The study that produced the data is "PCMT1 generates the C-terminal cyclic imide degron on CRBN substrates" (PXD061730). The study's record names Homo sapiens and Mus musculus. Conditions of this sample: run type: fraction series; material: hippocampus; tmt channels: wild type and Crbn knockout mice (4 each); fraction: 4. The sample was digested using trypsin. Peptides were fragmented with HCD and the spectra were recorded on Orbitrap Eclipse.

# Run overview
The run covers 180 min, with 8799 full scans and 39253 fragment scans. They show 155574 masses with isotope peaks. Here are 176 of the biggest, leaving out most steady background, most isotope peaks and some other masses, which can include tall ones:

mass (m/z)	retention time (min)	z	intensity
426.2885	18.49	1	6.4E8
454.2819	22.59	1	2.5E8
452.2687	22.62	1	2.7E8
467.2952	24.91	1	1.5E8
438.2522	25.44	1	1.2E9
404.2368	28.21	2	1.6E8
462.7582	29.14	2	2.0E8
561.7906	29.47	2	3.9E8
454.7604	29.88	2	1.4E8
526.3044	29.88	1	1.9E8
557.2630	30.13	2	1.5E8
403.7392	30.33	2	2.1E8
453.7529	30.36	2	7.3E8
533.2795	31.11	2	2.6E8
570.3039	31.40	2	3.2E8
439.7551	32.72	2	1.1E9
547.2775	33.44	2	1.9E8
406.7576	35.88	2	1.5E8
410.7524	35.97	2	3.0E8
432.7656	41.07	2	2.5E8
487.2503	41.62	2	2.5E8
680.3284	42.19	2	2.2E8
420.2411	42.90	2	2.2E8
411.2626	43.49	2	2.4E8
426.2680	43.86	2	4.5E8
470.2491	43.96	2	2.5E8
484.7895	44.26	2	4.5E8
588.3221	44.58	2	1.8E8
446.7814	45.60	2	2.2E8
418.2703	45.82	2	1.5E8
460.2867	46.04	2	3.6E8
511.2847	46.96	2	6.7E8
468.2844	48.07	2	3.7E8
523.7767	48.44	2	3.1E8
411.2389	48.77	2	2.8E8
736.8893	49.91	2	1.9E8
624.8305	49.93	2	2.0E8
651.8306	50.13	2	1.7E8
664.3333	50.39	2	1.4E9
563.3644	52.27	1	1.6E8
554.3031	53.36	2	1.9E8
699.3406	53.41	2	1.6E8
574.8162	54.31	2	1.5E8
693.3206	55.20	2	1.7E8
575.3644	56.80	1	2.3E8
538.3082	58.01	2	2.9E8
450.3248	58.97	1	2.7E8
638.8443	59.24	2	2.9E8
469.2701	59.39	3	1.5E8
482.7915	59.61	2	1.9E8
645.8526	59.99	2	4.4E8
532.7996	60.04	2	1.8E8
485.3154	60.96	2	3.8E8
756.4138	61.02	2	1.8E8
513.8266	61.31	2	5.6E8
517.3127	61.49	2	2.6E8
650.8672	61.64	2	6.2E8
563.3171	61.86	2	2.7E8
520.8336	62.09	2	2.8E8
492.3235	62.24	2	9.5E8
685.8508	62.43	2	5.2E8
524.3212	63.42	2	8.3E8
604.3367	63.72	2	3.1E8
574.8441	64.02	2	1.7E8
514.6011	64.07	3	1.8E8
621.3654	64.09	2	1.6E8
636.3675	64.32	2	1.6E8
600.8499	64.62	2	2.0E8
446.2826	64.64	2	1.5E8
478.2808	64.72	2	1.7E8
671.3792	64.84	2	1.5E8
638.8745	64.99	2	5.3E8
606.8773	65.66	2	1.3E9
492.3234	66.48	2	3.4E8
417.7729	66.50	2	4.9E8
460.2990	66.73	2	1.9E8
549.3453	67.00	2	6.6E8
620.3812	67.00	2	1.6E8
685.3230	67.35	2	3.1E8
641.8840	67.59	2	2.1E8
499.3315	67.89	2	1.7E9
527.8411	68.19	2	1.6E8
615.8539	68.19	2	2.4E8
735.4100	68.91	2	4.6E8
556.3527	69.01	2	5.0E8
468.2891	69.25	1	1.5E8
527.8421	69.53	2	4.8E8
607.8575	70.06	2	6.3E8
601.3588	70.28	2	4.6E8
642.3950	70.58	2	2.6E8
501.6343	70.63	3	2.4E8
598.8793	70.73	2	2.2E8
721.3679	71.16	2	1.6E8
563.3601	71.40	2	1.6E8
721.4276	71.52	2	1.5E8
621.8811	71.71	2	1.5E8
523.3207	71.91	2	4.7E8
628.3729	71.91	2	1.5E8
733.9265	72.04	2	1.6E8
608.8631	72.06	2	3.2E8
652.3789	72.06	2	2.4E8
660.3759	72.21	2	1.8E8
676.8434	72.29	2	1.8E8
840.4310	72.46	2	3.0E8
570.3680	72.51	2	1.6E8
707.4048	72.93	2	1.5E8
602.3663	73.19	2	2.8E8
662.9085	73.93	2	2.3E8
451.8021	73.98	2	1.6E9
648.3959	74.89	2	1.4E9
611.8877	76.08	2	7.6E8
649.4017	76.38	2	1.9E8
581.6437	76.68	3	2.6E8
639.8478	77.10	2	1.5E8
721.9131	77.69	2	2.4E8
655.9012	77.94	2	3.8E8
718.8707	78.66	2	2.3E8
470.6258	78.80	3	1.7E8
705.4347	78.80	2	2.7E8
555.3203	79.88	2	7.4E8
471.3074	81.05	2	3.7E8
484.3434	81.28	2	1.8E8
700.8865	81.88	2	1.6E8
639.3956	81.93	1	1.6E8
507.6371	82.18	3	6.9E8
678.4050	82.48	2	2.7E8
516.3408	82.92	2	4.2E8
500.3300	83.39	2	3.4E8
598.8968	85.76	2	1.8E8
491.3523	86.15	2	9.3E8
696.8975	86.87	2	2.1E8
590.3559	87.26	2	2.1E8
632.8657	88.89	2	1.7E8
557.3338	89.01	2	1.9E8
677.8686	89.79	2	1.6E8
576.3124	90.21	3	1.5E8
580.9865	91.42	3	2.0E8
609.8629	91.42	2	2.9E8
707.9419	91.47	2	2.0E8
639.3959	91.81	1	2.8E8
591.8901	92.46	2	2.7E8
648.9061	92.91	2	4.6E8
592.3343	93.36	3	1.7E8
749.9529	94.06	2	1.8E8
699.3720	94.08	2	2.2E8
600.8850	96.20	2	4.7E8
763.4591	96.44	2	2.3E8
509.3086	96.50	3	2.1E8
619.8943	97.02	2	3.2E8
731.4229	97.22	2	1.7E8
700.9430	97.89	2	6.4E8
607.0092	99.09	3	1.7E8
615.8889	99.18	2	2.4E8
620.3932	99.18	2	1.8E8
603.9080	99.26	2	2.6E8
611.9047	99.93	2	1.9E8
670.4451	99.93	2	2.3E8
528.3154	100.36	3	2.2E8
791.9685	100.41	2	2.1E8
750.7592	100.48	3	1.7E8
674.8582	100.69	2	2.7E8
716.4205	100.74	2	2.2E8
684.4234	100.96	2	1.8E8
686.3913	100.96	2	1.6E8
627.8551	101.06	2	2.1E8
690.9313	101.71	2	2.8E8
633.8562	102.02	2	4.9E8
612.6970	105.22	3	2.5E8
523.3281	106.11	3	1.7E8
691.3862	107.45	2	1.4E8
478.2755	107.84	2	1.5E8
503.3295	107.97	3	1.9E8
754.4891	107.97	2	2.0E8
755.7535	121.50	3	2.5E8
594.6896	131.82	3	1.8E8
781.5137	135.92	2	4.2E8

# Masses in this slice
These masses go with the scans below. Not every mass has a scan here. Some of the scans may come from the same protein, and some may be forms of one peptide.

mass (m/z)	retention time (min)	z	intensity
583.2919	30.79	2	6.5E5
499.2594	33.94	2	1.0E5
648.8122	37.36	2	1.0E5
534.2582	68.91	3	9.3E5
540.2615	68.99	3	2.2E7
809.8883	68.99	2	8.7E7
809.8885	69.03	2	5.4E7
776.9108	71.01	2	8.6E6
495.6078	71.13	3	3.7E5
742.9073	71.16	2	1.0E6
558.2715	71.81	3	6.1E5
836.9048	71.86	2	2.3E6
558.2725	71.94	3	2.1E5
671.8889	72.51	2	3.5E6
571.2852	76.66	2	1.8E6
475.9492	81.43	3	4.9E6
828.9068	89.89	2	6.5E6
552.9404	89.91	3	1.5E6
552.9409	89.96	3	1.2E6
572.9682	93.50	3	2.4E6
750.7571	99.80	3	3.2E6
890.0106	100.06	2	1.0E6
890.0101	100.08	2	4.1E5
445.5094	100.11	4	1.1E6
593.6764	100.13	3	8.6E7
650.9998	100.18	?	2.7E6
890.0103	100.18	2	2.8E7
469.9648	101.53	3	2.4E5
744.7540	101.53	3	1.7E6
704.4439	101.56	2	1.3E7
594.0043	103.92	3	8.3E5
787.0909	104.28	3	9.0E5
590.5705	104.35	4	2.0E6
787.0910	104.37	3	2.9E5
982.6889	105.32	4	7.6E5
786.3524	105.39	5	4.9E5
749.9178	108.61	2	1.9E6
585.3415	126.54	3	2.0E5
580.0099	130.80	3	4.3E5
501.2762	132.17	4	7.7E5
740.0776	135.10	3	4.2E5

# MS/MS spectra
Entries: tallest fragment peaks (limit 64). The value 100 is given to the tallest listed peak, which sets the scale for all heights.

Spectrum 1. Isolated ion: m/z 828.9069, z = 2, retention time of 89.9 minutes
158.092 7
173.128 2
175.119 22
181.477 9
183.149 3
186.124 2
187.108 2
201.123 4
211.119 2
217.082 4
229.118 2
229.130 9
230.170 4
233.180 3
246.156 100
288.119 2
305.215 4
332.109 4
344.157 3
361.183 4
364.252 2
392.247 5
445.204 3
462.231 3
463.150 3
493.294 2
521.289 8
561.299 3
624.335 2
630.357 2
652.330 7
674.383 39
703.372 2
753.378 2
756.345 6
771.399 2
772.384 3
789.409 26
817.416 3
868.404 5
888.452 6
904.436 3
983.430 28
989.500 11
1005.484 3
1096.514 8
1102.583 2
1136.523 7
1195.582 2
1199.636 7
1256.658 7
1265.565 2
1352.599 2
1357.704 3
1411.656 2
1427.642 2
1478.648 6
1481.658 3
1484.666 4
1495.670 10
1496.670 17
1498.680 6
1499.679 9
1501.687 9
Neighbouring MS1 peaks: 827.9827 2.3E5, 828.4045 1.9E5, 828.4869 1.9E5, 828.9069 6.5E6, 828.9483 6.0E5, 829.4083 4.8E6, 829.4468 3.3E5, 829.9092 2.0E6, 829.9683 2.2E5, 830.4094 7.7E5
Likeliest peptide: (tmtpro)-SEMTDDLVTDAR (confident, 99%)
Peaks accounted for:
ion	m/z
y1	175.119
y2	246.156
y3	361.183
y4	462.231
y5	561.299
y6	674.383
y7	789.409
y8	904.436
y9	1005.484
y10	1136.523
y11	1265.565
b1	392.247
b2	521.289
b3	652.330
b4	753.378
b5	868.404
b6	983.430
b7	1096.514
b8	1195.582
b10	1411.656
y1-NH3	158.092
y2-NH3	229.130
y3-NH3	344.157
y4-NH3	445.204
y7-H2O	771.399
y7-NH3	772.384
a1	364.252
a2	493.294
a3	624.335
int. VT-CO	173.128
int. VT	201.123
int. TD	217.082
int. DL	229.118
int. TDA	288.119
int. TDD	332.109
int. MTDD	463.150
cleaved tag	305.215

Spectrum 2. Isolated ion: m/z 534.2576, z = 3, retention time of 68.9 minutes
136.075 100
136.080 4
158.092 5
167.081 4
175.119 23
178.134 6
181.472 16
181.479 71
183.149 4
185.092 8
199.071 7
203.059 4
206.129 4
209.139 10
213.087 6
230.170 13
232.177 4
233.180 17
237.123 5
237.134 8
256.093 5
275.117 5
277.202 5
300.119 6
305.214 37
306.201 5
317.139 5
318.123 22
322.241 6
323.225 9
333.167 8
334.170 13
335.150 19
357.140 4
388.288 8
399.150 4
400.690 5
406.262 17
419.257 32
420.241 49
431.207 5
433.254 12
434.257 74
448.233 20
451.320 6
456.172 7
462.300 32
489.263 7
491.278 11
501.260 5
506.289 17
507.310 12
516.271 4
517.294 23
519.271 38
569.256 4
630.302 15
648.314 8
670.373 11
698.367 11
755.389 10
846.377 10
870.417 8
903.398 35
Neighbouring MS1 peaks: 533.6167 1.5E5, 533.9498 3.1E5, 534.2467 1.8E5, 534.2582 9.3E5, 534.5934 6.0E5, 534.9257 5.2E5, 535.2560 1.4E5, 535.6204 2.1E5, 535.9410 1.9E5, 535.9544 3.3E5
Likeliest peptide: (tmtpro)-ETYGDT(-h2o)EAIC(cam)R (likely, 80%); (tmtpro)-ETYGDTE(-h2o)AIC(cam)R (unlikely, 5%)
Fragments explained for the leading candidate:
ion	m/z
y1	175.119
y2	335.150
y3	448.233
y4	519.271
y5	648.314
y7	846.377
y8	903.398
b1	434.257
b3	698.367
b4	755.389
b5	870.417
y1-NH3	158.092
y2-H2O	317.139
y2-NH3	318.123
y3-NH3	431.207
y4-H2O	501.260
y5-H2O	630.302
b2-H2O	517.294
a1	406.262
a2	507.310
a3	670.373
int. T(-h2o)E-CO	185.092
int. DT(-h2o)	199.071
int. T(-h2o)E	213.087
int. GDT(-h2o)	256.093
int. DT(-h2o)EA	399.150
Imm-Y	136.075
cleaved tag	305.214

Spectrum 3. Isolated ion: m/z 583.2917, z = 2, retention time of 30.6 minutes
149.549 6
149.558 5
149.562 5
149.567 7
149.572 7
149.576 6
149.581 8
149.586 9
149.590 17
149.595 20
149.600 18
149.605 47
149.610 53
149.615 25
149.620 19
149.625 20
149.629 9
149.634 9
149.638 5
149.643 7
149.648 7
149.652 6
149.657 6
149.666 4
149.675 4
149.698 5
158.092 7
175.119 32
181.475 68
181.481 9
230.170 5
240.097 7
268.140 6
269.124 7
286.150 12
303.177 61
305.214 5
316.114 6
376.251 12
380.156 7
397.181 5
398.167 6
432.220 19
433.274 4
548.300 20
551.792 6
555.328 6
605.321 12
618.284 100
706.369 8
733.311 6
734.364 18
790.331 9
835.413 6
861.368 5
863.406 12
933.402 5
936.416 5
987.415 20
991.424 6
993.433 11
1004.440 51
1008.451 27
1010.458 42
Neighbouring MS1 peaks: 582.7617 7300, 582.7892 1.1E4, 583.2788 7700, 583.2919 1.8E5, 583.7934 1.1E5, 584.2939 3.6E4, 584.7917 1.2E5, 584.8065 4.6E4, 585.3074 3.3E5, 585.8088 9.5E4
Likeliest peptide: (tmtpro)-AGDGEEQR (confident, 99%)
Peaks accounted for:
ion	m/z
y1	175.119
y2	303.177
y3	432.220
y5	618.284
y6	733.311
y7	790.331
b1	376.251
b2	433.274
b3	548.300
b4	605.321
b5	734.364
b6	863.406
y1-NH3	158.092
y2-NH3	286.150
a5	706.369
a6	835.413
int. GEE	316.114
cleaved tag	305.214

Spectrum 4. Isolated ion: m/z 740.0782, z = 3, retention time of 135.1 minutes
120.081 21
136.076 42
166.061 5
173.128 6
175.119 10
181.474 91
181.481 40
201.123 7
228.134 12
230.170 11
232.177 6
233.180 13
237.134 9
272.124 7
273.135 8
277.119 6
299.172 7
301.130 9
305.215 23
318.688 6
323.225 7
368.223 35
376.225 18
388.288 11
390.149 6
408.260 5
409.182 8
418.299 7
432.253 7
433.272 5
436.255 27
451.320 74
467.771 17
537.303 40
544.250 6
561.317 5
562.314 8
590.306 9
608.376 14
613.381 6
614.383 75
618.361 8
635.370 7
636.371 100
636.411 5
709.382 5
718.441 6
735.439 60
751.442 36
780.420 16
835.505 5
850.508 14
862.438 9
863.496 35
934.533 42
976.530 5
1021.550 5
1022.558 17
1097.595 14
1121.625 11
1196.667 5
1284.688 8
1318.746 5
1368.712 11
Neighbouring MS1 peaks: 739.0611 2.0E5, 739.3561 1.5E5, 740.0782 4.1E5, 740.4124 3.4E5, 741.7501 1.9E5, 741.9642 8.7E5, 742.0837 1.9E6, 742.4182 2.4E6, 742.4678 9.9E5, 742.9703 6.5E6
Likeliest peptide: (tmtpro)-MTVVQAYVGDVHYK(tmtpro) (confident, 99%)
Peaks accounted for:
ion	m/z
y1	451.320
y2	614.383
y3	751.442
y3 2+	376.225
y4	850.508
y6	1022.558
y7	1121.625
y7 2+	561.317
y8	1284.688
b1	436.255
b2	537.303
b3	636.371
b4	735.439
b5	863.496
b6	934.533
b7	1097.595
b8	1196.667
b10	1368.712
b3-H2O	618.361
a1	408.260
a3	608.376
a5	835.505
int. TV-CO	173.128
int. TV	201.123
int. VQ	228.134
int. VH	237.134
int. VGD	272.124
int. HY-CO	273.135
int. VQA	299.172
int. HY	301.130
int. GDVH	409.182
Imm-Y	136.076
cleaved tag	305.215

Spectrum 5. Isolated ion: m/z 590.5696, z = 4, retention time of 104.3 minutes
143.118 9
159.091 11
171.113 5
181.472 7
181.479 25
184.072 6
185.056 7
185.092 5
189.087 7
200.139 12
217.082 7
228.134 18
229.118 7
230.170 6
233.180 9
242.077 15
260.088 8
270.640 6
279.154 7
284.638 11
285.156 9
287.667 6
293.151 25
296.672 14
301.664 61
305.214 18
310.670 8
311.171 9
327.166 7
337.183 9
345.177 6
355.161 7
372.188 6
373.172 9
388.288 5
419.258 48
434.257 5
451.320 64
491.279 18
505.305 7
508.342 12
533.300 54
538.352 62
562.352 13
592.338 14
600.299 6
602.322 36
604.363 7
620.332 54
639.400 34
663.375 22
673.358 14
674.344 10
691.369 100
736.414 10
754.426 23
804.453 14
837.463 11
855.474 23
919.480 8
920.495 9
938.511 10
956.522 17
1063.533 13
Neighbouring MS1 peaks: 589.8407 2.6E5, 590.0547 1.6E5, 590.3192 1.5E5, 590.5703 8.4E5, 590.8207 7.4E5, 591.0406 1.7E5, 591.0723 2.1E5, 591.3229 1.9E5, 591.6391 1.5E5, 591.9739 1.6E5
Likeliest peptide: (tmtpro)-NNSAIDSGINLTTDTSK(tmtpro) (confident, 99%)
Peaks accounted for:
ion	m/z
y1	451.320
y2	538.352
y3	639.400
y4	754.426
y5	855.474
y6	956.522
b1	419.258
b2	533.300
b3	620.332
b4	691.369
b5	804.453
b6	919.480
b8	1063.533
y4-H2O	736.414
y5-H2O	837.463
y6-H2O	938.511
b3-H2O	602.322
b4-H2O	673.358
b4-NH3	674.344
a2	505.305
a4	663.375
int. GI-CO	143.118
int. GI	171.113
int. TS	189.087
int. IN-CO	200.139
int. TD	217.082
int. IN	228.134
int. ID	229.118
int. DSG-H2O	242.077
int. DSG	260.088
int. GIN	285.156
int. SGIN	372.188
int. IDSG	373.172
cleaved tag	305.214

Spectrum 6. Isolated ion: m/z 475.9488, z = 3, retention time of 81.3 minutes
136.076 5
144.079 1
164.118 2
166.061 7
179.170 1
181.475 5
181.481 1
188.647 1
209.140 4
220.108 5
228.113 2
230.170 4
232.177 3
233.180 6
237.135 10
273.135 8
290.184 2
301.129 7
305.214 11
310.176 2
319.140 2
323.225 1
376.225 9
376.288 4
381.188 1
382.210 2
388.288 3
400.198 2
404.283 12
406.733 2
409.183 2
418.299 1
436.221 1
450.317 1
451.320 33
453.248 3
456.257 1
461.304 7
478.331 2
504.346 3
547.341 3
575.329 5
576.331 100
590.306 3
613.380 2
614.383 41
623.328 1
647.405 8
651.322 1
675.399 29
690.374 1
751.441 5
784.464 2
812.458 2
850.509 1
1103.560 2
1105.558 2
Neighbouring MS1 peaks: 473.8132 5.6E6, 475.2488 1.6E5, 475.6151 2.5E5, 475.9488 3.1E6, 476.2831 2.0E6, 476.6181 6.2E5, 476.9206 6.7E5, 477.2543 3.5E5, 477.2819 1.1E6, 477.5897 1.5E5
Relative to scan 4, this peptide measures about 792.39 Da lighter. Recurring here: that scan's y1, y2, y3, y3 2+ and y4. Shifted by that mass: scan 4's b8 to 404.283 (b1 here), b10 to 576.331 (b3 here).
Likeliest peptide: (tmtpro)-VGDVHYK(tmtpro) (confident, 99%)
Peaks accounted for:
ion	m/z
y1	451.320
y2	614.383
y3	751.441
y3 2+	376.225
y4	850.509
b1	404.283
b2	461.304
b3	576.331
b4	675.399
b5	812.458
b5 2+	406.733
a1	376.288
a4	647.405
a5	784.464
int. VH-CO	209.140
int. VH	237.135
int. HY-CO	273.135
int. HY	301.129
int. VHY	400.198
int. GDVH	409.183
Imm-Y	136.076
cleaved tag	305.214

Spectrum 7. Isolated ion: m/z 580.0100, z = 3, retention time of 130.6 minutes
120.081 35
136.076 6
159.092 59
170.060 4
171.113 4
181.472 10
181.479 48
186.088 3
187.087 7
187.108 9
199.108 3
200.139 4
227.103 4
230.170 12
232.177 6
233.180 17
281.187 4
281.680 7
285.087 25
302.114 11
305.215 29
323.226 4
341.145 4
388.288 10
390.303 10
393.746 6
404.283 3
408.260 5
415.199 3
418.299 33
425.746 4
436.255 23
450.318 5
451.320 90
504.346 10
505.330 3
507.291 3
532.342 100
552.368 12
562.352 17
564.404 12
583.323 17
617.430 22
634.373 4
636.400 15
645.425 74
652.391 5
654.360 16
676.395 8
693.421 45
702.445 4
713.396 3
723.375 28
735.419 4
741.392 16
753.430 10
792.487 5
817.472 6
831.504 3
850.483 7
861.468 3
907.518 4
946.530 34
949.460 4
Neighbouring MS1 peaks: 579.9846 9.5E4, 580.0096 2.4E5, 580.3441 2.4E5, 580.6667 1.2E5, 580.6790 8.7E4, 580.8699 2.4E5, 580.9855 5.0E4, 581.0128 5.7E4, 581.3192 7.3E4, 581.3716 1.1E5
Likeliest peptide: (tmtpro)-LNIWDVGGQK(tmtpro) (confident, 99%)
Peaks accounted for:
ion	m/z
y1	451.320
y3	636.400
y4	693.421
y5	792.487
y6	907.518
b1	418.299
b2	532.342
b3	645.425
b4	831.504
b5	946.530
y2-NH3	562.352
y2-NH3 2+	281.680
y4-NH3	676.395
a1	390.303
a2	504.346
a3	617.430
int. GQ	186.088
int. WD	302.114
int. IWD	415.199
Imm-W	159.092
cleaved tag	305.215

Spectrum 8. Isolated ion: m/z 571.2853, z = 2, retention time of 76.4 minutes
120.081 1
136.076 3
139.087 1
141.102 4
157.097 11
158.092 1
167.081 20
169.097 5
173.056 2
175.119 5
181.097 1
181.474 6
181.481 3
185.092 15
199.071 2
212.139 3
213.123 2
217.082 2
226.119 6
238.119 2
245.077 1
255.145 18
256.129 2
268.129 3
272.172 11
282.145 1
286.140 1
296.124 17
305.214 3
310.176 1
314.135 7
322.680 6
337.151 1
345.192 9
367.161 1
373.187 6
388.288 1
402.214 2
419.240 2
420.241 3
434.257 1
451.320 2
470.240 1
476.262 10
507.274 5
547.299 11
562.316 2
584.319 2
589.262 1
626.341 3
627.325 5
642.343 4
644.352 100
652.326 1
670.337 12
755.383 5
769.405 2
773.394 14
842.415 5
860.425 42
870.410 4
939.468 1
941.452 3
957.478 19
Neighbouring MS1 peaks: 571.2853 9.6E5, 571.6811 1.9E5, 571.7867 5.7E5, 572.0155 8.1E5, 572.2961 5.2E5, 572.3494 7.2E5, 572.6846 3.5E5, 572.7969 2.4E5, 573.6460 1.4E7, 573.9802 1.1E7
Likeliest peptide: (ac)-AAPSEPAGFPR (confident, 99%)
Peaks accounted for:
ion	m/z
y1	175.119
y2	272.172
y3	419.240
y4	476.262
y5	547.299
y6	644.352
y6 2+	322.680
y7	773.394
y8	860.425
y9	957.478
b2	185.092
b3	282.145
y1-NH3	158.092
y2-NH3	255.145
y3-NH3	402.214
y6-NH3	627.325
y7-H2O	755.383
y8-H2O	842.415
y9-H2O	939.468
y9-H2O 2+	470.240
b2-H2O	167.081
a2	157.097
int. AP-CO	141.102
int. AP	169.097
int. SE-H2O	199.071
int. SE	217.082
int. PAG	226.119
int. APS-H2O	238.119
int. APS	256.129
int. PSE-H2O	296.124
int. PSE	314.135
int. PAGF	373.187
Imm-F	120.081

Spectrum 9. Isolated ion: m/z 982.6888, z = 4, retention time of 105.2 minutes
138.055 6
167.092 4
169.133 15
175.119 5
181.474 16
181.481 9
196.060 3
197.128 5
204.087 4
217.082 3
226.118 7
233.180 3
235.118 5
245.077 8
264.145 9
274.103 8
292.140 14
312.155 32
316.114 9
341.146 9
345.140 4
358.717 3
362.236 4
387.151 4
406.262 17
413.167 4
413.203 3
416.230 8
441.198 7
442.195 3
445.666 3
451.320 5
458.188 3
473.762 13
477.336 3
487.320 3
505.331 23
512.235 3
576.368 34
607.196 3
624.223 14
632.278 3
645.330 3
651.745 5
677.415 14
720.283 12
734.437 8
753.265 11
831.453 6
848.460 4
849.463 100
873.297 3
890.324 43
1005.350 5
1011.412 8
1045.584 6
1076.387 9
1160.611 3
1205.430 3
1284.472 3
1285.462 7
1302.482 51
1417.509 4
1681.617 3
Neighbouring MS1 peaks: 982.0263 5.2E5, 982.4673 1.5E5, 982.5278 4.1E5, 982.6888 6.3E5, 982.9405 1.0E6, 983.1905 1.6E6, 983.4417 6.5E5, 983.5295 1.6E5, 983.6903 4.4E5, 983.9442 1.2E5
Likeliest peptide: (tmtpro)-TVATGDPVDEAAALPGHPQDTYDPEADHEC(cam)C(cam)ER (confident, 99%)
Peaks accounted for:
ion	m/z
y1	175.119
y4	624.223
y5	753.265
y6	890.324
y6 2+	445.666
y7	1005.350
y8	1076.387
y9	1205.430
y10	1302.482
y10 2+	651.745
y11	1417.509
y13	1681.617
y17 3+	720.283
b1	406.262
b2	505.331
b3	576.368
b4	677.415
b5	734.437
b6	849.463
b8	1045.584
b9	1160.611
y4-NH3	607.196
y6-NH3	873.297
y10-H2O	1284.472
y10-NH3	1285.462
b2-H2O	487.320
b6-H2O	831.453
a2	477.336
int. PV-CO	169.133
int. PV	197.128
int. DT	217.082
int. PQ	226.118
int. HP	235.118
int. DE	245.077
int. TGD	274.103
int. PGH	292.140
int. DPV	312.155
int. DEA	316.114
int. PQD	341.146
int. QDT	345.140
int. DEAA	387.151
int. DPEA	413.167
int. PVDE	441.198
int. PQDT	442.195
int. PVDEA	512.235
int. PGHPQD	632.278

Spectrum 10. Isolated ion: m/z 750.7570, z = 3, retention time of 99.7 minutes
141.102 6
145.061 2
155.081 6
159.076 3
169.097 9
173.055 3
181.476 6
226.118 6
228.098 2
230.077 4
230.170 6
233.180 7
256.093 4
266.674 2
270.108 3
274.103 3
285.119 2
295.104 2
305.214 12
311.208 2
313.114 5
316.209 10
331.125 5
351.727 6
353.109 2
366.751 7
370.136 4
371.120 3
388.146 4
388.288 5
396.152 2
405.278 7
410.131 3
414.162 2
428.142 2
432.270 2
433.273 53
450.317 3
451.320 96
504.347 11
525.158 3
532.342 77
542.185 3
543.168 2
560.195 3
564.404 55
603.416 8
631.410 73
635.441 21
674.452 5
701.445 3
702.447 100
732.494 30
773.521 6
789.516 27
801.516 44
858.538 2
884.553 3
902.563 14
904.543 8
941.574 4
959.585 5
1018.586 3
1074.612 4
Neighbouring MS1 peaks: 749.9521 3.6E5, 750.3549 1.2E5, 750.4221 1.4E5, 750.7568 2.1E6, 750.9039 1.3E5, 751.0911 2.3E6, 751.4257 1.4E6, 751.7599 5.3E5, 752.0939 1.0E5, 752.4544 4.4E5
Likeliest peptide: (tmtpro)-QVVAVTGDGTNDGPALK(tmtpro) (confident, 99%)
Peaks accounted for:
ion	m/z
y1	451.320
y2	564.404
y3	635.441
y4	732.494
y4 2+	366.751
y5	789.516
y6	904.543
y7	1018.586
b1	433.273
b2	532.342
b3	631.410
b4	702.447
b5	801.516
b6	902.563
b7	959.585
b8	1074.612
b6-H2O	884.553
b7-H2O	941.574
a1	405.278
a2	504.347
a3	603.416
a4	674.452
a5	773.521
int. PA-CO	141.102
int. GD-CO	145.061
int. GP	155.081
int. TG	159.076
int. PA	169.097
int. GD	173.055
int. GPA	226.118
int. ND	230.077
int. TGD-H2O	256.093
int. DGP	270.108
int. TGD	274.103
int. TND-H2O	313.114
int. TND	331.125
int. DGTN	388.146
cleaved tag	305.214

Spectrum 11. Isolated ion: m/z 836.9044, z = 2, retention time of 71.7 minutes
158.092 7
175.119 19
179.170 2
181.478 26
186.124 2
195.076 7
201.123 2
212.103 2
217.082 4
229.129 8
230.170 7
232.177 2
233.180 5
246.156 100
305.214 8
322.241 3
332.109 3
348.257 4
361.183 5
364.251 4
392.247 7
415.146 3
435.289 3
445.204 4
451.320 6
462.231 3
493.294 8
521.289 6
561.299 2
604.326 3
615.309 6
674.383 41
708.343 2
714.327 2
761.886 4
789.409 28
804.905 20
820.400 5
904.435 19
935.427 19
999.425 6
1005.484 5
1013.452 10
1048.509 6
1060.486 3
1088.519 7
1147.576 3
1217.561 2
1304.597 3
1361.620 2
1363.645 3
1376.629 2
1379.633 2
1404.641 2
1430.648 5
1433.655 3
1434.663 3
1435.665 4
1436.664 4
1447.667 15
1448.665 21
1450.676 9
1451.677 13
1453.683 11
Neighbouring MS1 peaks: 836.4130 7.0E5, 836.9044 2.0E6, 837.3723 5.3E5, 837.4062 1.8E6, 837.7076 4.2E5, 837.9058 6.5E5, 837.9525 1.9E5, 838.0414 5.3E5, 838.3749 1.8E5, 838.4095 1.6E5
Against scan 1, the neutral mass is about 16.00 Da heavier. Recurring here: that scan's y2, y3, y4, y5, y6, y7, y8 and y9. Moved by the same mass: scan 1's b6 to 999.425.
Likeliest peptide: (tmtpro)-SEM(ox)TDDLVTDAR (confident, 99%)
Peaks accounted for:
ion	m/z
y1	175.119
y2	246.156
y3	361.183
y4	462.231
y5	561.299
y6	674.383
y7	789.409
y8	904.435
y9	1005.484
b1	392.247
b2	521.289
b6	999.425
y1-NH3	158.092
y2-NH3	229.129
y4-NH3	445.204
y10-CH4SO	1088.519
y11-CH4SO	1217.561
b3-CH4SO	604.326
b5-CH4SO	820.400
b6-CH4SO	935.427
b7-CH4SO	1048.509
b8-CH4SO	1147.576
b10-CH4SO	1363.645
a1	364.251
a2	493.294
precursor-CH4SO 2+	804.905
int. VT	201.123
int. TD	217.082
int. TDD	332.109
cleaved tag	305.214

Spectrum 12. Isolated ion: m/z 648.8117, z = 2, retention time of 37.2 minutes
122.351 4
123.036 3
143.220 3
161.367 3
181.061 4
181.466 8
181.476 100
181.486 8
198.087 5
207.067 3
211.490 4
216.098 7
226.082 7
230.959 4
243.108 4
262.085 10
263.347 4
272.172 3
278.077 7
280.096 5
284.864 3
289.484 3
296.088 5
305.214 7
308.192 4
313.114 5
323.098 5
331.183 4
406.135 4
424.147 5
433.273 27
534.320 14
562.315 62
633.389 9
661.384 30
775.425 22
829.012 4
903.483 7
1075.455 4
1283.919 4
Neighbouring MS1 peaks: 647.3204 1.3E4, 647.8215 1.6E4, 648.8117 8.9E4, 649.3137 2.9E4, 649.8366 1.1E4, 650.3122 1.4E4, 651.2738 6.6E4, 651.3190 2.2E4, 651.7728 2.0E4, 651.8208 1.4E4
Likeliest peptide: (tmtpro)-QEVNQNM(ox)N (confident, 99%)
Peaks accounted for:
ion	m/z
y2	280.096
b1	433.273
b2	562.315
b3	661.384
b4	775.425
b5	903.483
y2-CH4SO	216.098
y2-H2O	262.085
a2	534.320
a3	633.389
int. NQ	243.108
cleaved tag	305.214

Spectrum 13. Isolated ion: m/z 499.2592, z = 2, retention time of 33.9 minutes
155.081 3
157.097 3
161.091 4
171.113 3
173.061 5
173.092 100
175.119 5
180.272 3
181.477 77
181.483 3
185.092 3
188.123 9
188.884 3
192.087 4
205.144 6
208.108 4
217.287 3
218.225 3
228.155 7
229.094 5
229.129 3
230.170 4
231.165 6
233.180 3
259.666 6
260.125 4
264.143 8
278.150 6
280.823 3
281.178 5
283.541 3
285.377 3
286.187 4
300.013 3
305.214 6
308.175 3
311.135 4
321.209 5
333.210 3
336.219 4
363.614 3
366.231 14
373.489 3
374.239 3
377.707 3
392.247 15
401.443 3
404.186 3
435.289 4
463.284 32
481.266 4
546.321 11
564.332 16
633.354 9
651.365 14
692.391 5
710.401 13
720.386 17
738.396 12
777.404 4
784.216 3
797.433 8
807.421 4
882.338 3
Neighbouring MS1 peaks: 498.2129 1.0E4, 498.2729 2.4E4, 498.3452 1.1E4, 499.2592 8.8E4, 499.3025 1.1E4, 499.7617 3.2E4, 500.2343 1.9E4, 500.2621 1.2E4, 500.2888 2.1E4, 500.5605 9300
Likeliest peptide: (tmtpro)-SATSSSPG (confident, 99%)
Peaks accounted for:
ion	m/z
y2	173.092
y3	260.125
b1	392.247
b2	463.284
b3	564.332
b4	651.365
b5	738.396
y2-H2O	155.081
b3-H2O	546.321
b4-H2O	633.354
b5-H2O	720.386
b6-H2O	807.421
a2	435.289
a5	710.401
int. SP-CO	157.097
int. SP	185.092
cleaved tag	305.214

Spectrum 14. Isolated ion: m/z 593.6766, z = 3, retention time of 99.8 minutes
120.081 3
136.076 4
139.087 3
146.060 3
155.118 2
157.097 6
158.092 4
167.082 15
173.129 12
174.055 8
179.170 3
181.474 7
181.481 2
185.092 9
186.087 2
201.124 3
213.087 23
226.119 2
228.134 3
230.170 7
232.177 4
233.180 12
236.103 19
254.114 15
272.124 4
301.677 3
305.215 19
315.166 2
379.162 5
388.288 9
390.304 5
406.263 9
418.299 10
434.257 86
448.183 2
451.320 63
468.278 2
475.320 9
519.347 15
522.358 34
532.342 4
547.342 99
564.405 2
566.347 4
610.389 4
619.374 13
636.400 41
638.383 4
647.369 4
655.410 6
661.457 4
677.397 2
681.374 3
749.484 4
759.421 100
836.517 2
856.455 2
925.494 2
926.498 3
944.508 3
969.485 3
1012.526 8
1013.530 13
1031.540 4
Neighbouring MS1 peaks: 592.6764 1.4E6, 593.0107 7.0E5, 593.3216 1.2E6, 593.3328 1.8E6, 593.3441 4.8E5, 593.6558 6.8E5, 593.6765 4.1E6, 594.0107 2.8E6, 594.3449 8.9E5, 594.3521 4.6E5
Likeliest peptide: (tmtpro)-EIPDPSSINAK(tmtpro) (confident, 99%)
Peaks accounted for:
ion	m/z
y1	451.320
y2	522.358
y3	636.400
y4	749.484
y5	836.517
b1	434.257
b2	547.342
b4	759.421
y3-NH3	619.374
b6-H2O	925.494
b7-H2O	1012.526
a1	406.263
a2	519.347
int. PS-CO	157.097
int. NA-CO	158.092
int. PS-H2O	167.082
int. SI-CO	173.129
int. PS	185.092
int. NA	186.087
int. SI	201.124
int. PD	213.087
int. IN	228.134
int. PSS-H2O	254.114
int. PSS	272.124
int. SIN	315.166
cleaved tag	305.215

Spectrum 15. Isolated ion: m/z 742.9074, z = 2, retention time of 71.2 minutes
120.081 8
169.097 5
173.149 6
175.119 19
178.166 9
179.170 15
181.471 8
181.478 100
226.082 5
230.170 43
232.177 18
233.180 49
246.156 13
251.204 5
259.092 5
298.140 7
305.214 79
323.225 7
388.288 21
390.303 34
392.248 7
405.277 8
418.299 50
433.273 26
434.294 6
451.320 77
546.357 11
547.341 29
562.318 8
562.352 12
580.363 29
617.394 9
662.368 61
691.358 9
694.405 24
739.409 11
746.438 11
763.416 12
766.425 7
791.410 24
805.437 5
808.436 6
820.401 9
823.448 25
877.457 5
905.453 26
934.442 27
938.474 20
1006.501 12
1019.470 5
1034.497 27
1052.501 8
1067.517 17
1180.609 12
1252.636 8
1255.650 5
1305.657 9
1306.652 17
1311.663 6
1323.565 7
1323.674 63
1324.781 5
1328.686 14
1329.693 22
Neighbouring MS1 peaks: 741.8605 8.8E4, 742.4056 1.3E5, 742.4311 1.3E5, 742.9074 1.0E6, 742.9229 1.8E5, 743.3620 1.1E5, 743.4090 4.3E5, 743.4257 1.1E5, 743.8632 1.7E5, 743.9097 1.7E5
Likeliest peptide: (tmtpro)-LEDENEK(tmtpro) (confident, 99%)
Peaks accounted for:
ion	m/z
y1	451.320
y2	580.363
y3	694.405
y4	823.448
y5	938.474
y6	1067.517
b1	418.299
b2	547.341
b3	662.368
b4	791.410
b5	905.453
b6	1034.497
y1-NH3	434.294
y2-H2O	562.352
y4-H2O	805.437
a1	390.303
a4	763.416
a5	877.457
a6	1006.501
cleaved tag	305.214

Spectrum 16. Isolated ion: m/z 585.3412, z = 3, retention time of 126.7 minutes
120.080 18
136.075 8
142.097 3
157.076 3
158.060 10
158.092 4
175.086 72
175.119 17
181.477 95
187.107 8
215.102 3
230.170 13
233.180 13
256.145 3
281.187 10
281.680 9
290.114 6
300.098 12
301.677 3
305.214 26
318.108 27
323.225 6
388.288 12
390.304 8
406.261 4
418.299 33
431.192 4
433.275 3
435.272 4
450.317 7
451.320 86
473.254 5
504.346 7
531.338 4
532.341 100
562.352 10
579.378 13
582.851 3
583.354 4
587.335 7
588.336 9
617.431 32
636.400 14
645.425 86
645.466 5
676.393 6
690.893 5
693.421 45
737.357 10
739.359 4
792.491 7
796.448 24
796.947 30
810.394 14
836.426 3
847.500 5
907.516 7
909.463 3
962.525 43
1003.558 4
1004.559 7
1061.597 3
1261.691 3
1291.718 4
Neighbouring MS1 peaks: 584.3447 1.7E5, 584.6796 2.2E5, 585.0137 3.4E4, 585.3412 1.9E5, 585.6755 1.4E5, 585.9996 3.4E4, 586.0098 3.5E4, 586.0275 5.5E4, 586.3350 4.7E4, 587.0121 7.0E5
Relative to scan 7, this peptide measures about 15.99 Da heavier. The peaks in common include that scan's b1, b2, b3, y1, y3, y4, y5 and y6. Shifted by that mass: that scan's b4 to 847.500, b5 to 962.525.
Likeliest peptide: (tmtpro)-LNIW(ox)DVGGQK(tmtpro) (probable, 90%)
Peaks accounted for:
ion	m/z
y1	451.320
y2	579.378
y3	636.400
y4	693.421
y5	792.491
y6	907.516
b1	418.299
b2	532.341
b3	645.425
b4	847.500
b5	962.525
b6	1061.597
y2-NH3	562.352
y2-NH3 2+	281.680
y4-NH3	676.393
a1	390.304
a2	504.346
a3	617.431
int. DV-CO	187.107
int. DV	215.102
int. W(ox)D-CO	290.114
int. W(ox)D	318.108
int. IW(ox)D	431.192
cleaved tag	305.214

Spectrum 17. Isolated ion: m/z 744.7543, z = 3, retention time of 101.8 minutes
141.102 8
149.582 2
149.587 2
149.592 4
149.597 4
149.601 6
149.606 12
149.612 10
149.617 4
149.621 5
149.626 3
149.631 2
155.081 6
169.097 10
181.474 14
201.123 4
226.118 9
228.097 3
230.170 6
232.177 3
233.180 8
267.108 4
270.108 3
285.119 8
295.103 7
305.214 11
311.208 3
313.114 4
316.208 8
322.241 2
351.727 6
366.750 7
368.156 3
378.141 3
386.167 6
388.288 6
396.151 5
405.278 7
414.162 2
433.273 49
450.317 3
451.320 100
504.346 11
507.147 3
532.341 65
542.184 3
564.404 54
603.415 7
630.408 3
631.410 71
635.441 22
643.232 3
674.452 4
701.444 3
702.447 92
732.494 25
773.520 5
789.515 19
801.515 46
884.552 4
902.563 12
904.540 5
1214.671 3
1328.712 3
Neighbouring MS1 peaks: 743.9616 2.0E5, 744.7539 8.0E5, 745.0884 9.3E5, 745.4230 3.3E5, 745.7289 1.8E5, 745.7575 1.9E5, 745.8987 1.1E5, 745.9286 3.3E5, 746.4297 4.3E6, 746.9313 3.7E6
Relative to scan 10, this peptide measures about 18.01 Da lighter. Recurring here: scan 10's b6, y1, y2, y3, y4, y4 2+, y5 and y6.
Likeliest peptide: (tmtpro)-QVVAVTGDGT(-h2o)NDGPALK(tmtpro) (possible, 55%); (tmtpro)-QVVAVTGD(-h2o)GTNDGPALK(tmtpro) (unlikely, 25%)
Fragments explained for the leading candidate:
ion	m/z
y1	451.320
y2	564.404
y3	635.441
y4	732.494
y4 2+	366.750
y5	789.515
y6	904.540
b1	433.273
b2	532.341
b3	631.410
b4	702.447
b5	801.515
b6	902.563
b10	1214.671
b11	1328.712
b6-H2O	884.552
a1	405.278
a2	504.346
a3	603.415
a4	674.452
a5	773.520
int. PA-CO	141.102
int. GP	155.081
int. PA	169.097
int. VT	201.123
int. GPA	226.118
int. DGP	270.108
int. T(-h2o)ND-H2O	295.103
int. T(-h2o)ND	313.114
cleaved tag	305.214

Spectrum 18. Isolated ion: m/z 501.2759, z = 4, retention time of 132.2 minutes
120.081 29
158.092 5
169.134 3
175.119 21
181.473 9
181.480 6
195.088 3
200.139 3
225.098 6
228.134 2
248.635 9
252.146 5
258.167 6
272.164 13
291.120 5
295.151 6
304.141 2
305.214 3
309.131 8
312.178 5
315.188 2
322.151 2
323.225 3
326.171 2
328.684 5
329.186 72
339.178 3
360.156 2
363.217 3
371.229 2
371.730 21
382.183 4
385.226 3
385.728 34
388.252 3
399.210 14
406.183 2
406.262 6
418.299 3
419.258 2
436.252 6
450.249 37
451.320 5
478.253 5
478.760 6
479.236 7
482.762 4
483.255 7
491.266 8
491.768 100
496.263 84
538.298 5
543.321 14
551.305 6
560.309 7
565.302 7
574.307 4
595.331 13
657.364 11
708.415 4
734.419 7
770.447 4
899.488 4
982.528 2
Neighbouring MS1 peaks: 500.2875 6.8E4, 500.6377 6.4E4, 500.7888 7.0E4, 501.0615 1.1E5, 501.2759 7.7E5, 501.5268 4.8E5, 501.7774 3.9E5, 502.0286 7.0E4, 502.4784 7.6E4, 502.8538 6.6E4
Likeliest peptide: (tmtpro)-THNIETFFIVPSHR (confident, 99%)
Peaks accounted for:
ion	m/z
y1	175.119
y2	312.178
y3	399.210
y4	496.263
y4 2+	248.635
y5	595.331
y6	708.415
b1	406.262
b2	543.321
b2 2+	272.164
b3	657.364
b3 2+	329.186
b4	770.447
b4 2+	385.728
b5	899.488
b5 2+	450.249
b7 2+	574.307
y1-NH3	158.092
y2-NH3	295.151
y3-NH3	382.183
y4-H2O	478.253
y4-NH3	479.236
b6-H2O	982.528
b6-H2O 2+	491.768
b7-H2O 2+	565.302
int. NI-CO	200.139
int. SH	225.098
int. NI	228.134
int. PSH-H2O	304.141
int. PSH	322.151
Imm-F	120.081
cleaved tag	305.214

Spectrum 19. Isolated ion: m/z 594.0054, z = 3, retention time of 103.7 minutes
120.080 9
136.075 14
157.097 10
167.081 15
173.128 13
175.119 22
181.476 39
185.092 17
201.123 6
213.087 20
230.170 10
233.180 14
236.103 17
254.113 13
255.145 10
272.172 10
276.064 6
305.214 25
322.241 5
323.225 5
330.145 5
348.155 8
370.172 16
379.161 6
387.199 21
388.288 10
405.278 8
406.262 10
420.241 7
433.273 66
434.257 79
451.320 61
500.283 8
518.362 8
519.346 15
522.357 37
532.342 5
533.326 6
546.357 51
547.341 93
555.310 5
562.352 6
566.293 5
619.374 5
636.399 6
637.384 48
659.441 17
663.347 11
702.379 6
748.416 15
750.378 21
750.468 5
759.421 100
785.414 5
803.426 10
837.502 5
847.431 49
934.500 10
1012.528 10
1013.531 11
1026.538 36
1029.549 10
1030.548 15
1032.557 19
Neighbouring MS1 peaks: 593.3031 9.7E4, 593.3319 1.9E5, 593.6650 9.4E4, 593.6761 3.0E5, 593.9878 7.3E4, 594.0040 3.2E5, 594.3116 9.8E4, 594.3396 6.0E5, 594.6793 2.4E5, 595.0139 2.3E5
Against scan 14, the neutral mass is about 0.99 Da heavier. The peaks in common include scan 14's b1, b2, b4, y1 and y2. Moved by the same mass: that scan's y3 to 637.384, y4 to 750.468, y5 to 837.502.
Likeliest peptide: (tmtpro)-EIPDPSSIN(deam)AK(tmtpro) (confident, 98%)
Peaks accounted for:
ion	m/z
y1	451.320
y2	522.357
y3	637.384
y4	750.468
y5	837.502
b1	434.257
b2	547.341
b4	759.421
y3-H2O	619.374
b7-H2O	1012.528
a1	406.262
a2	519.346
cleaved tag	305.214
b7-H2O isotope	1013.531

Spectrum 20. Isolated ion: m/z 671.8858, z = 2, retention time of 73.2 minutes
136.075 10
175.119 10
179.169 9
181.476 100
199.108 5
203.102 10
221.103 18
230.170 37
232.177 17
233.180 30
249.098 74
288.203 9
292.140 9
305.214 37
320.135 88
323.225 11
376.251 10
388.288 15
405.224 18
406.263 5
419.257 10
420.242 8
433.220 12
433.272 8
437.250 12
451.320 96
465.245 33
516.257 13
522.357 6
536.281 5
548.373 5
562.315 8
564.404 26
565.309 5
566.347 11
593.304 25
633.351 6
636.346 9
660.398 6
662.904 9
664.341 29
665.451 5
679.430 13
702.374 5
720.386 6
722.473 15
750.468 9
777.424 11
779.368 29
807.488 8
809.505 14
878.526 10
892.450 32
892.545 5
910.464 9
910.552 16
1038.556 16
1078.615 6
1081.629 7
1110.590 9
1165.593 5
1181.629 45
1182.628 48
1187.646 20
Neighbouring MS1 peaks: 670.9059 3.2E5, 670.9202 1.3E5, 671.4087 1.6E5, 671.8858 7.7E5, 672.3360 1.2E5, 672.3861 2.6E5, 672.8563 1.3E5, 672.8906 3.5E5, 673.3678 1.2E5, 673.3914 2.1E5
Likeliest peptide: (tmtpro)-C(cam)AGADLK(tmtpro) (confident, 99%)
Peaks accounted for:
ion	m/z
y1	451.320
y2	564.404
y3	679.430
y4	750.468
y5	807.488
y6	878.526
b1	465.245
b2	536.281
b3	593.304
b4	664.341
b5	779.368
b6	892.450
a1	437.250
a3	565.309
a4	636.346
cleaved tag	305.214

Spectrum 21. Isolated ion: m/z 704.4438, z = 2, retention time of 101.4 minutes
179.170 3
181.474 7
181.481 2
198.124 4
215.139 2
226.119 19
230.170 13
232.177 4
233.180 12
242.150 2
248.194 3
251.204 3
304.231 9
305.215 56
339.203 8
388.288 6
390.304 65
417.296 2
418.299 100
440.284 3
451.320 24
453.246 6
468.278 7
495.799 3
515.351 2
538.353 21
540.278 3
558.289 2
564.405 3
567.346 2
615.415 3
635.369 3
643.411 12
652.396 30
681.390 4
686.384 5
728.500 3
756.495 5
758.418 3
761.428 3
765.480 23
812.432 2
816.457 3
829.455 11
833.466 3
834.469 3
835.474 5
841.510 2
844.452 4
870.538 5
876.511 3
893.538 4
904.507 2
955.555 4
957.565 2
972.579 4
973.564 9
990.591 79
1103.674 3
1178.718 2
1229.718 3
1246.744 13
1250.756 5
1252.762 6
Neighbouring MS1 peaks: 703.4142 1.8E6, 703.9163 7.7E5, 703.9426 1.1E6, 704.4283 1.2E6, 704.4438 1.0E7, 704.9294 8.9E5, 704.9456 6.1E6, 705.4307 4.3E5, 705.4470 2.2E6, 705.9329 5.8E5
Likeliest peptide: (tmtpro)-LPQLNSK(tmtpro) (probable, 95%)
Peaks accounted for:
ion	m/z
y1	451.320
y2	538.353
y3	652.396
y4	765.480
y5	893.538
y6	990.591
y6 2+	495.799
b1	418.299
b2	515.351
b3	643.411
b4	756.495
b5	870.538
b6	957.565
y3-NH3	635.369
y5-NH3	876.511
y6-H2O	972.579
y6-NH3	973.564
a1	390.304
a3	615.415
a4	728.500
int. PQ-CO	198.124
int. PQ	226.119
int. QL	242.150
int. PQL	339.203
int. PQLN	453.246
int. PQLNS	540.278
cleaved tag	305.215

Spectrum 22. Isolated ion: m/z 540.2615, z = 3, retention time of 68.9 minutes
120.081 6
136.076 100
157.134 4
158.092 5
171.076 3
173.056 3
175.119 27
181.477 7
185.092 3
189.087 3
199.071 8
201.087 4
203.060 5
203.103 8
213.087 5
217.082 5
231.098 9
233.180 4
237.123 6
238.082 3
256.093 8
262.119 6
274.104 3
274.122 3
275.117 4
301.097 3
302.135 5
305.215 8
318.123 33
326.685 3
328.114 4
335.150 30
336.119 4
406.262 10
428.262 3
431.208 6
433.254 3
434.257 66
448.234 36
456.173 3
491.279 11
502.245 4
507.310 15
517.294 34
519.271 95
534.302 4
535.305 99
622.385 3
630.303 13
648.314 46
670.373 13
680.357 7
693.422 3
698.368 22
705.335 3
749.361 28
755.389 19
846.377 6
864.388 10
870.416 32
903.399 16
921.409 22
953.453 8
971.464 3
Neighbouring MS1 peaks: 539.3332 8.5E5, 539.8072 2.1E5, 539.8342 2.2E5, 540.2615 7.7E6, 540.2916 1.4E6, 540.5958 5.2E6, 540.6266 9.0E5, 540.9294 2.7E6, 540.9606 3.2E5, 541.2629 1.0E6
Likeliest peptide: (tmtpro)-ETYGDTEAIC(cam)R (confident, 99%)
Peaks accounted for:
ion	m/z
y1	175.119
y2	335.150
y3	448.234
y4	519.271
y5	648.314
y6	749.361
y7	864.388
y8	921.409
b1	434.257
b2	535.305
b3	698.368
b4	755.389
b5	870.416
b6	971.464
y1-NH3	158.092
y2-NH3	318.123
y3-NH3	431.208
y4-NH3	502.245
y5-H2O	630.303
y7-H2O	846.377
y8-H2O	903.399
b2-H2O	517.294
b3-H2O	680.357
b6-H2O	953.453
a1	406.262
a2	507.310
a3	670.373
int. GD	173.056
int. DT-CO	189.087
int. DT-H2O	199.071
int. EA	201.087
int. TE-CO	203.103
int. TE-H2O	213.087
int. DT	217.082
int. TE	231.098
int. GDT-H2O	256.093
int. GDT	274.104
int. IC(cam)	274.122
int. TEA	302.135
int. YGD	336.119
Imm-Y	136.076
cleaved tag	305.215

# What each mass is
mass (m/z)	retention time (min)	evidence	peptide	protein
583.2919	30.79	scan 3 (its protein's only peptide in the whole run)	(tmtpro)-AGDGEEQR	Map3k10 (rests on one peptide)
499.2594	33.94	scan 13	(tmtpro)-SATSSSPG	Atp2b2 (or a close relative)
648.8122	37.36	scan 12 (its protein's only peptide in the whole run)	(tmtpro)-QEVNQNM(ox)N	Tomm34 (rests on one peptide)
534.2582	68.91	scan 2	(tmtpro)-ETYGDT(-h2o)EAIC(cam)R (site uncertain)	Atp2b2
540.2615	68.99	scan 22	(tmtpro)-ETYGDTEAIC(cam)R	Atp2b2
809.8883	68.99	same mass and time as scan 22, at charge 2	(tmtpro)-ETYGDTEAIC(cam)R	Atp2b2
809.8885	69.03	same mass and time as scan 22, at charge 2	(tmtpro)-ETYGDTEAIC(cam)R	Atp2b2
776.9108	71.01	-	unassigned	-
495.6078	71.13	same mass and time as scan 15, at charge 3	(tmtpro)-LEDENEK(tmtpro)	Adcy1
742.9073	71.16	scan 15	(tmtpro)-LEDENEK(tmtpro)	Adcy1
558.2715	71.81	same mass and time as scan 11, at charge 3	(tmtpro)-SEM(ox)TDDLVTDAR	Gfer
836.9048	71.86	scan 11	(tmtpro)-SEM(ox)TDDLVTDAR	Gfer
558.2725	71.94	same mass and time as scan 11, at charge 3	(tmtpro)-SEM(ox)TDDLVTDAR	Gfer
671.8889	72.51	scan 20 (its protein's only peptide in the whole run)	(tmtpro)-C(cam)AGADLK(tmtpro)	Auh (or a close relative) (rests on one peptide)
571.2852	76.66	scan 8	(ac)-AAPSEPAGFPR	Gfer
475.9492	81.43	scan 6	(tmtpro)-VGDVHYK(tmtpro)	Atp2b2
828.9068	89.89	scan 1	(tmtpro)-SEMTDDLVTDAR	Gfer
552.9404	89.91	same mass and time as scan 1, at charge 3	(tmtpro)-SEMTDDLVTDAR	Gfer
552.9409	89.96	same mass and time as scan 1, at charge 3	(tmtpro)-SEMTDDLVTDAR	Gfer
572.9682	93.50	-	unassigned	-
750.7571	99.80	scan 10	(tmtpro)-QVVAVTGDGTNDGPALK(tmtpro)	Atp2b2 (or a close relative)
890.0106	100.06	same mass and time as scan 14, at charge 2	(tmtpro)-EIPDPSSINAK(tmtpro)	Atp2b2
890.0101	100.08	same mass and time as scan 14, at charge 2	(tmtpro)-EIPDPSSINAK(tmtpro)	Atp2b2
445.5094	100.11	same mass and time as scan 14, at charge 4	(tmtpro)-EIPDPSSINAK(tmtpro)	Atp2b2
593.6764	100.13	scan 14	(tmtpro)-EIPDPSSINAK(tmtpro)	Atp2b2
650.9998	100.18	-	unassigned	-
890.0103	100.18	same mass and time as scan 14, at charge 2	(tmtpro)-EIPDPSSINAK(tmtpro)	Atp2b2
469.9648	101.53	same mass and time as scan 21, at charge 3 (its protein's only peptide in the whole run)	(tmtpro)-LPQLNSK(tmtpro)	Phyhipl (or a close relative) (rests on one peptide)
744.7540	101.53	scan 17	(tmtpro)-QVVAVTGDGT(-h2o)NDGPALK(tmtpro) (site uncertain)	Atp2b2 (or a close relative)
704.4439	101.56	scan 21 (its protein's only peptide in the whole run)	(tmtpro)-LPQLNSK(tmtpro)	Phyhipl (or a close relative) (rests on one peptide)
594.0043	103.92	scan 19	(tmtpro)-EIPDPSSIN(deam)AK(tmtpro)	Atp2b2
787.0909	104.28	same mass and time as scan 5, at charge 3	(tmtpro)-NNSAIDSGINLTTDTSK(tmtpro)	Atp2b2
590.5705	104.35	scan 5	(tmtpro)-NNSAIDSGINLTTDTSK(tmtpro)	Atp2b2
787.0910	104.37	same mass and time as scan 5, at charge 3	(tmtpro)-NNSAIDSGINLTTDTSK(tmtpro)	Atp2b2
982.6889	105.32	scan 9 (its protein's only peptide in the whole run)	(tmtpro)-TVATGDPVDEAAALPGHPQDTYDPEADHEC(cam)C(cam)ER	Kcna2 (rests on one peptide)
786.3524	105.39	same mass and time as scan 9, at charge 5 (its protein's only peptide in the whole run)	(tmtpro)-TVATGDPVDEAAALPGHPQDTYDPEADHEC(cam)C(cam)ER	Kcna2 (rests on one peptide)
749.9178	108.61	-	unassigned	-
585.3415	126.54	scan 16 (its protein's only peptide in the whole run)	(tmtpro)-LNIW(ox)DVGGQK(tmtpro)	Arl2 (rests on one peptide)
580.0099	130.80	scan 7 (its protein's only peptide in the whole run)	(tmtpro)-LNIWDVGGQK(tmtpro)	Arl2 (rests on one peptide)
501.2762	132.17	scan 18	(tmtpro)-THNIETFFIVPSHR	Adcy1
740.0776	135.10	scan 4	(tmtpro)-MTVVQAYVGDVHYK(tmtpro)	Atp2b2

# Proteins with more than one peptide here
- Scans 1, 8 and 11: 2 peptides of FAD-linked sulfhydryl oxidase ALR (Gfer, P56213). These scans cover residues 2-12 and 25-36 of its 198 residues.
- Scans 2, 4, 5, 6, 10, 13, 14, 17, 19 and 22: 7 peptides of Plasma membrane calcium-transporting ATPase 2 (Atp2b2, Q9R0K7). These scans cover residues 48-58, 464-488, 768-784 and 1164-1188 of its 1198 residues. 2 of the peptides could also come from a close relative.
- Scans 15 and 18: 2 peptides of Adenylate cyclase type 1 (Adcy1, O88444). These scans cover residues 255-261 and 467-480 of its 1118 residues.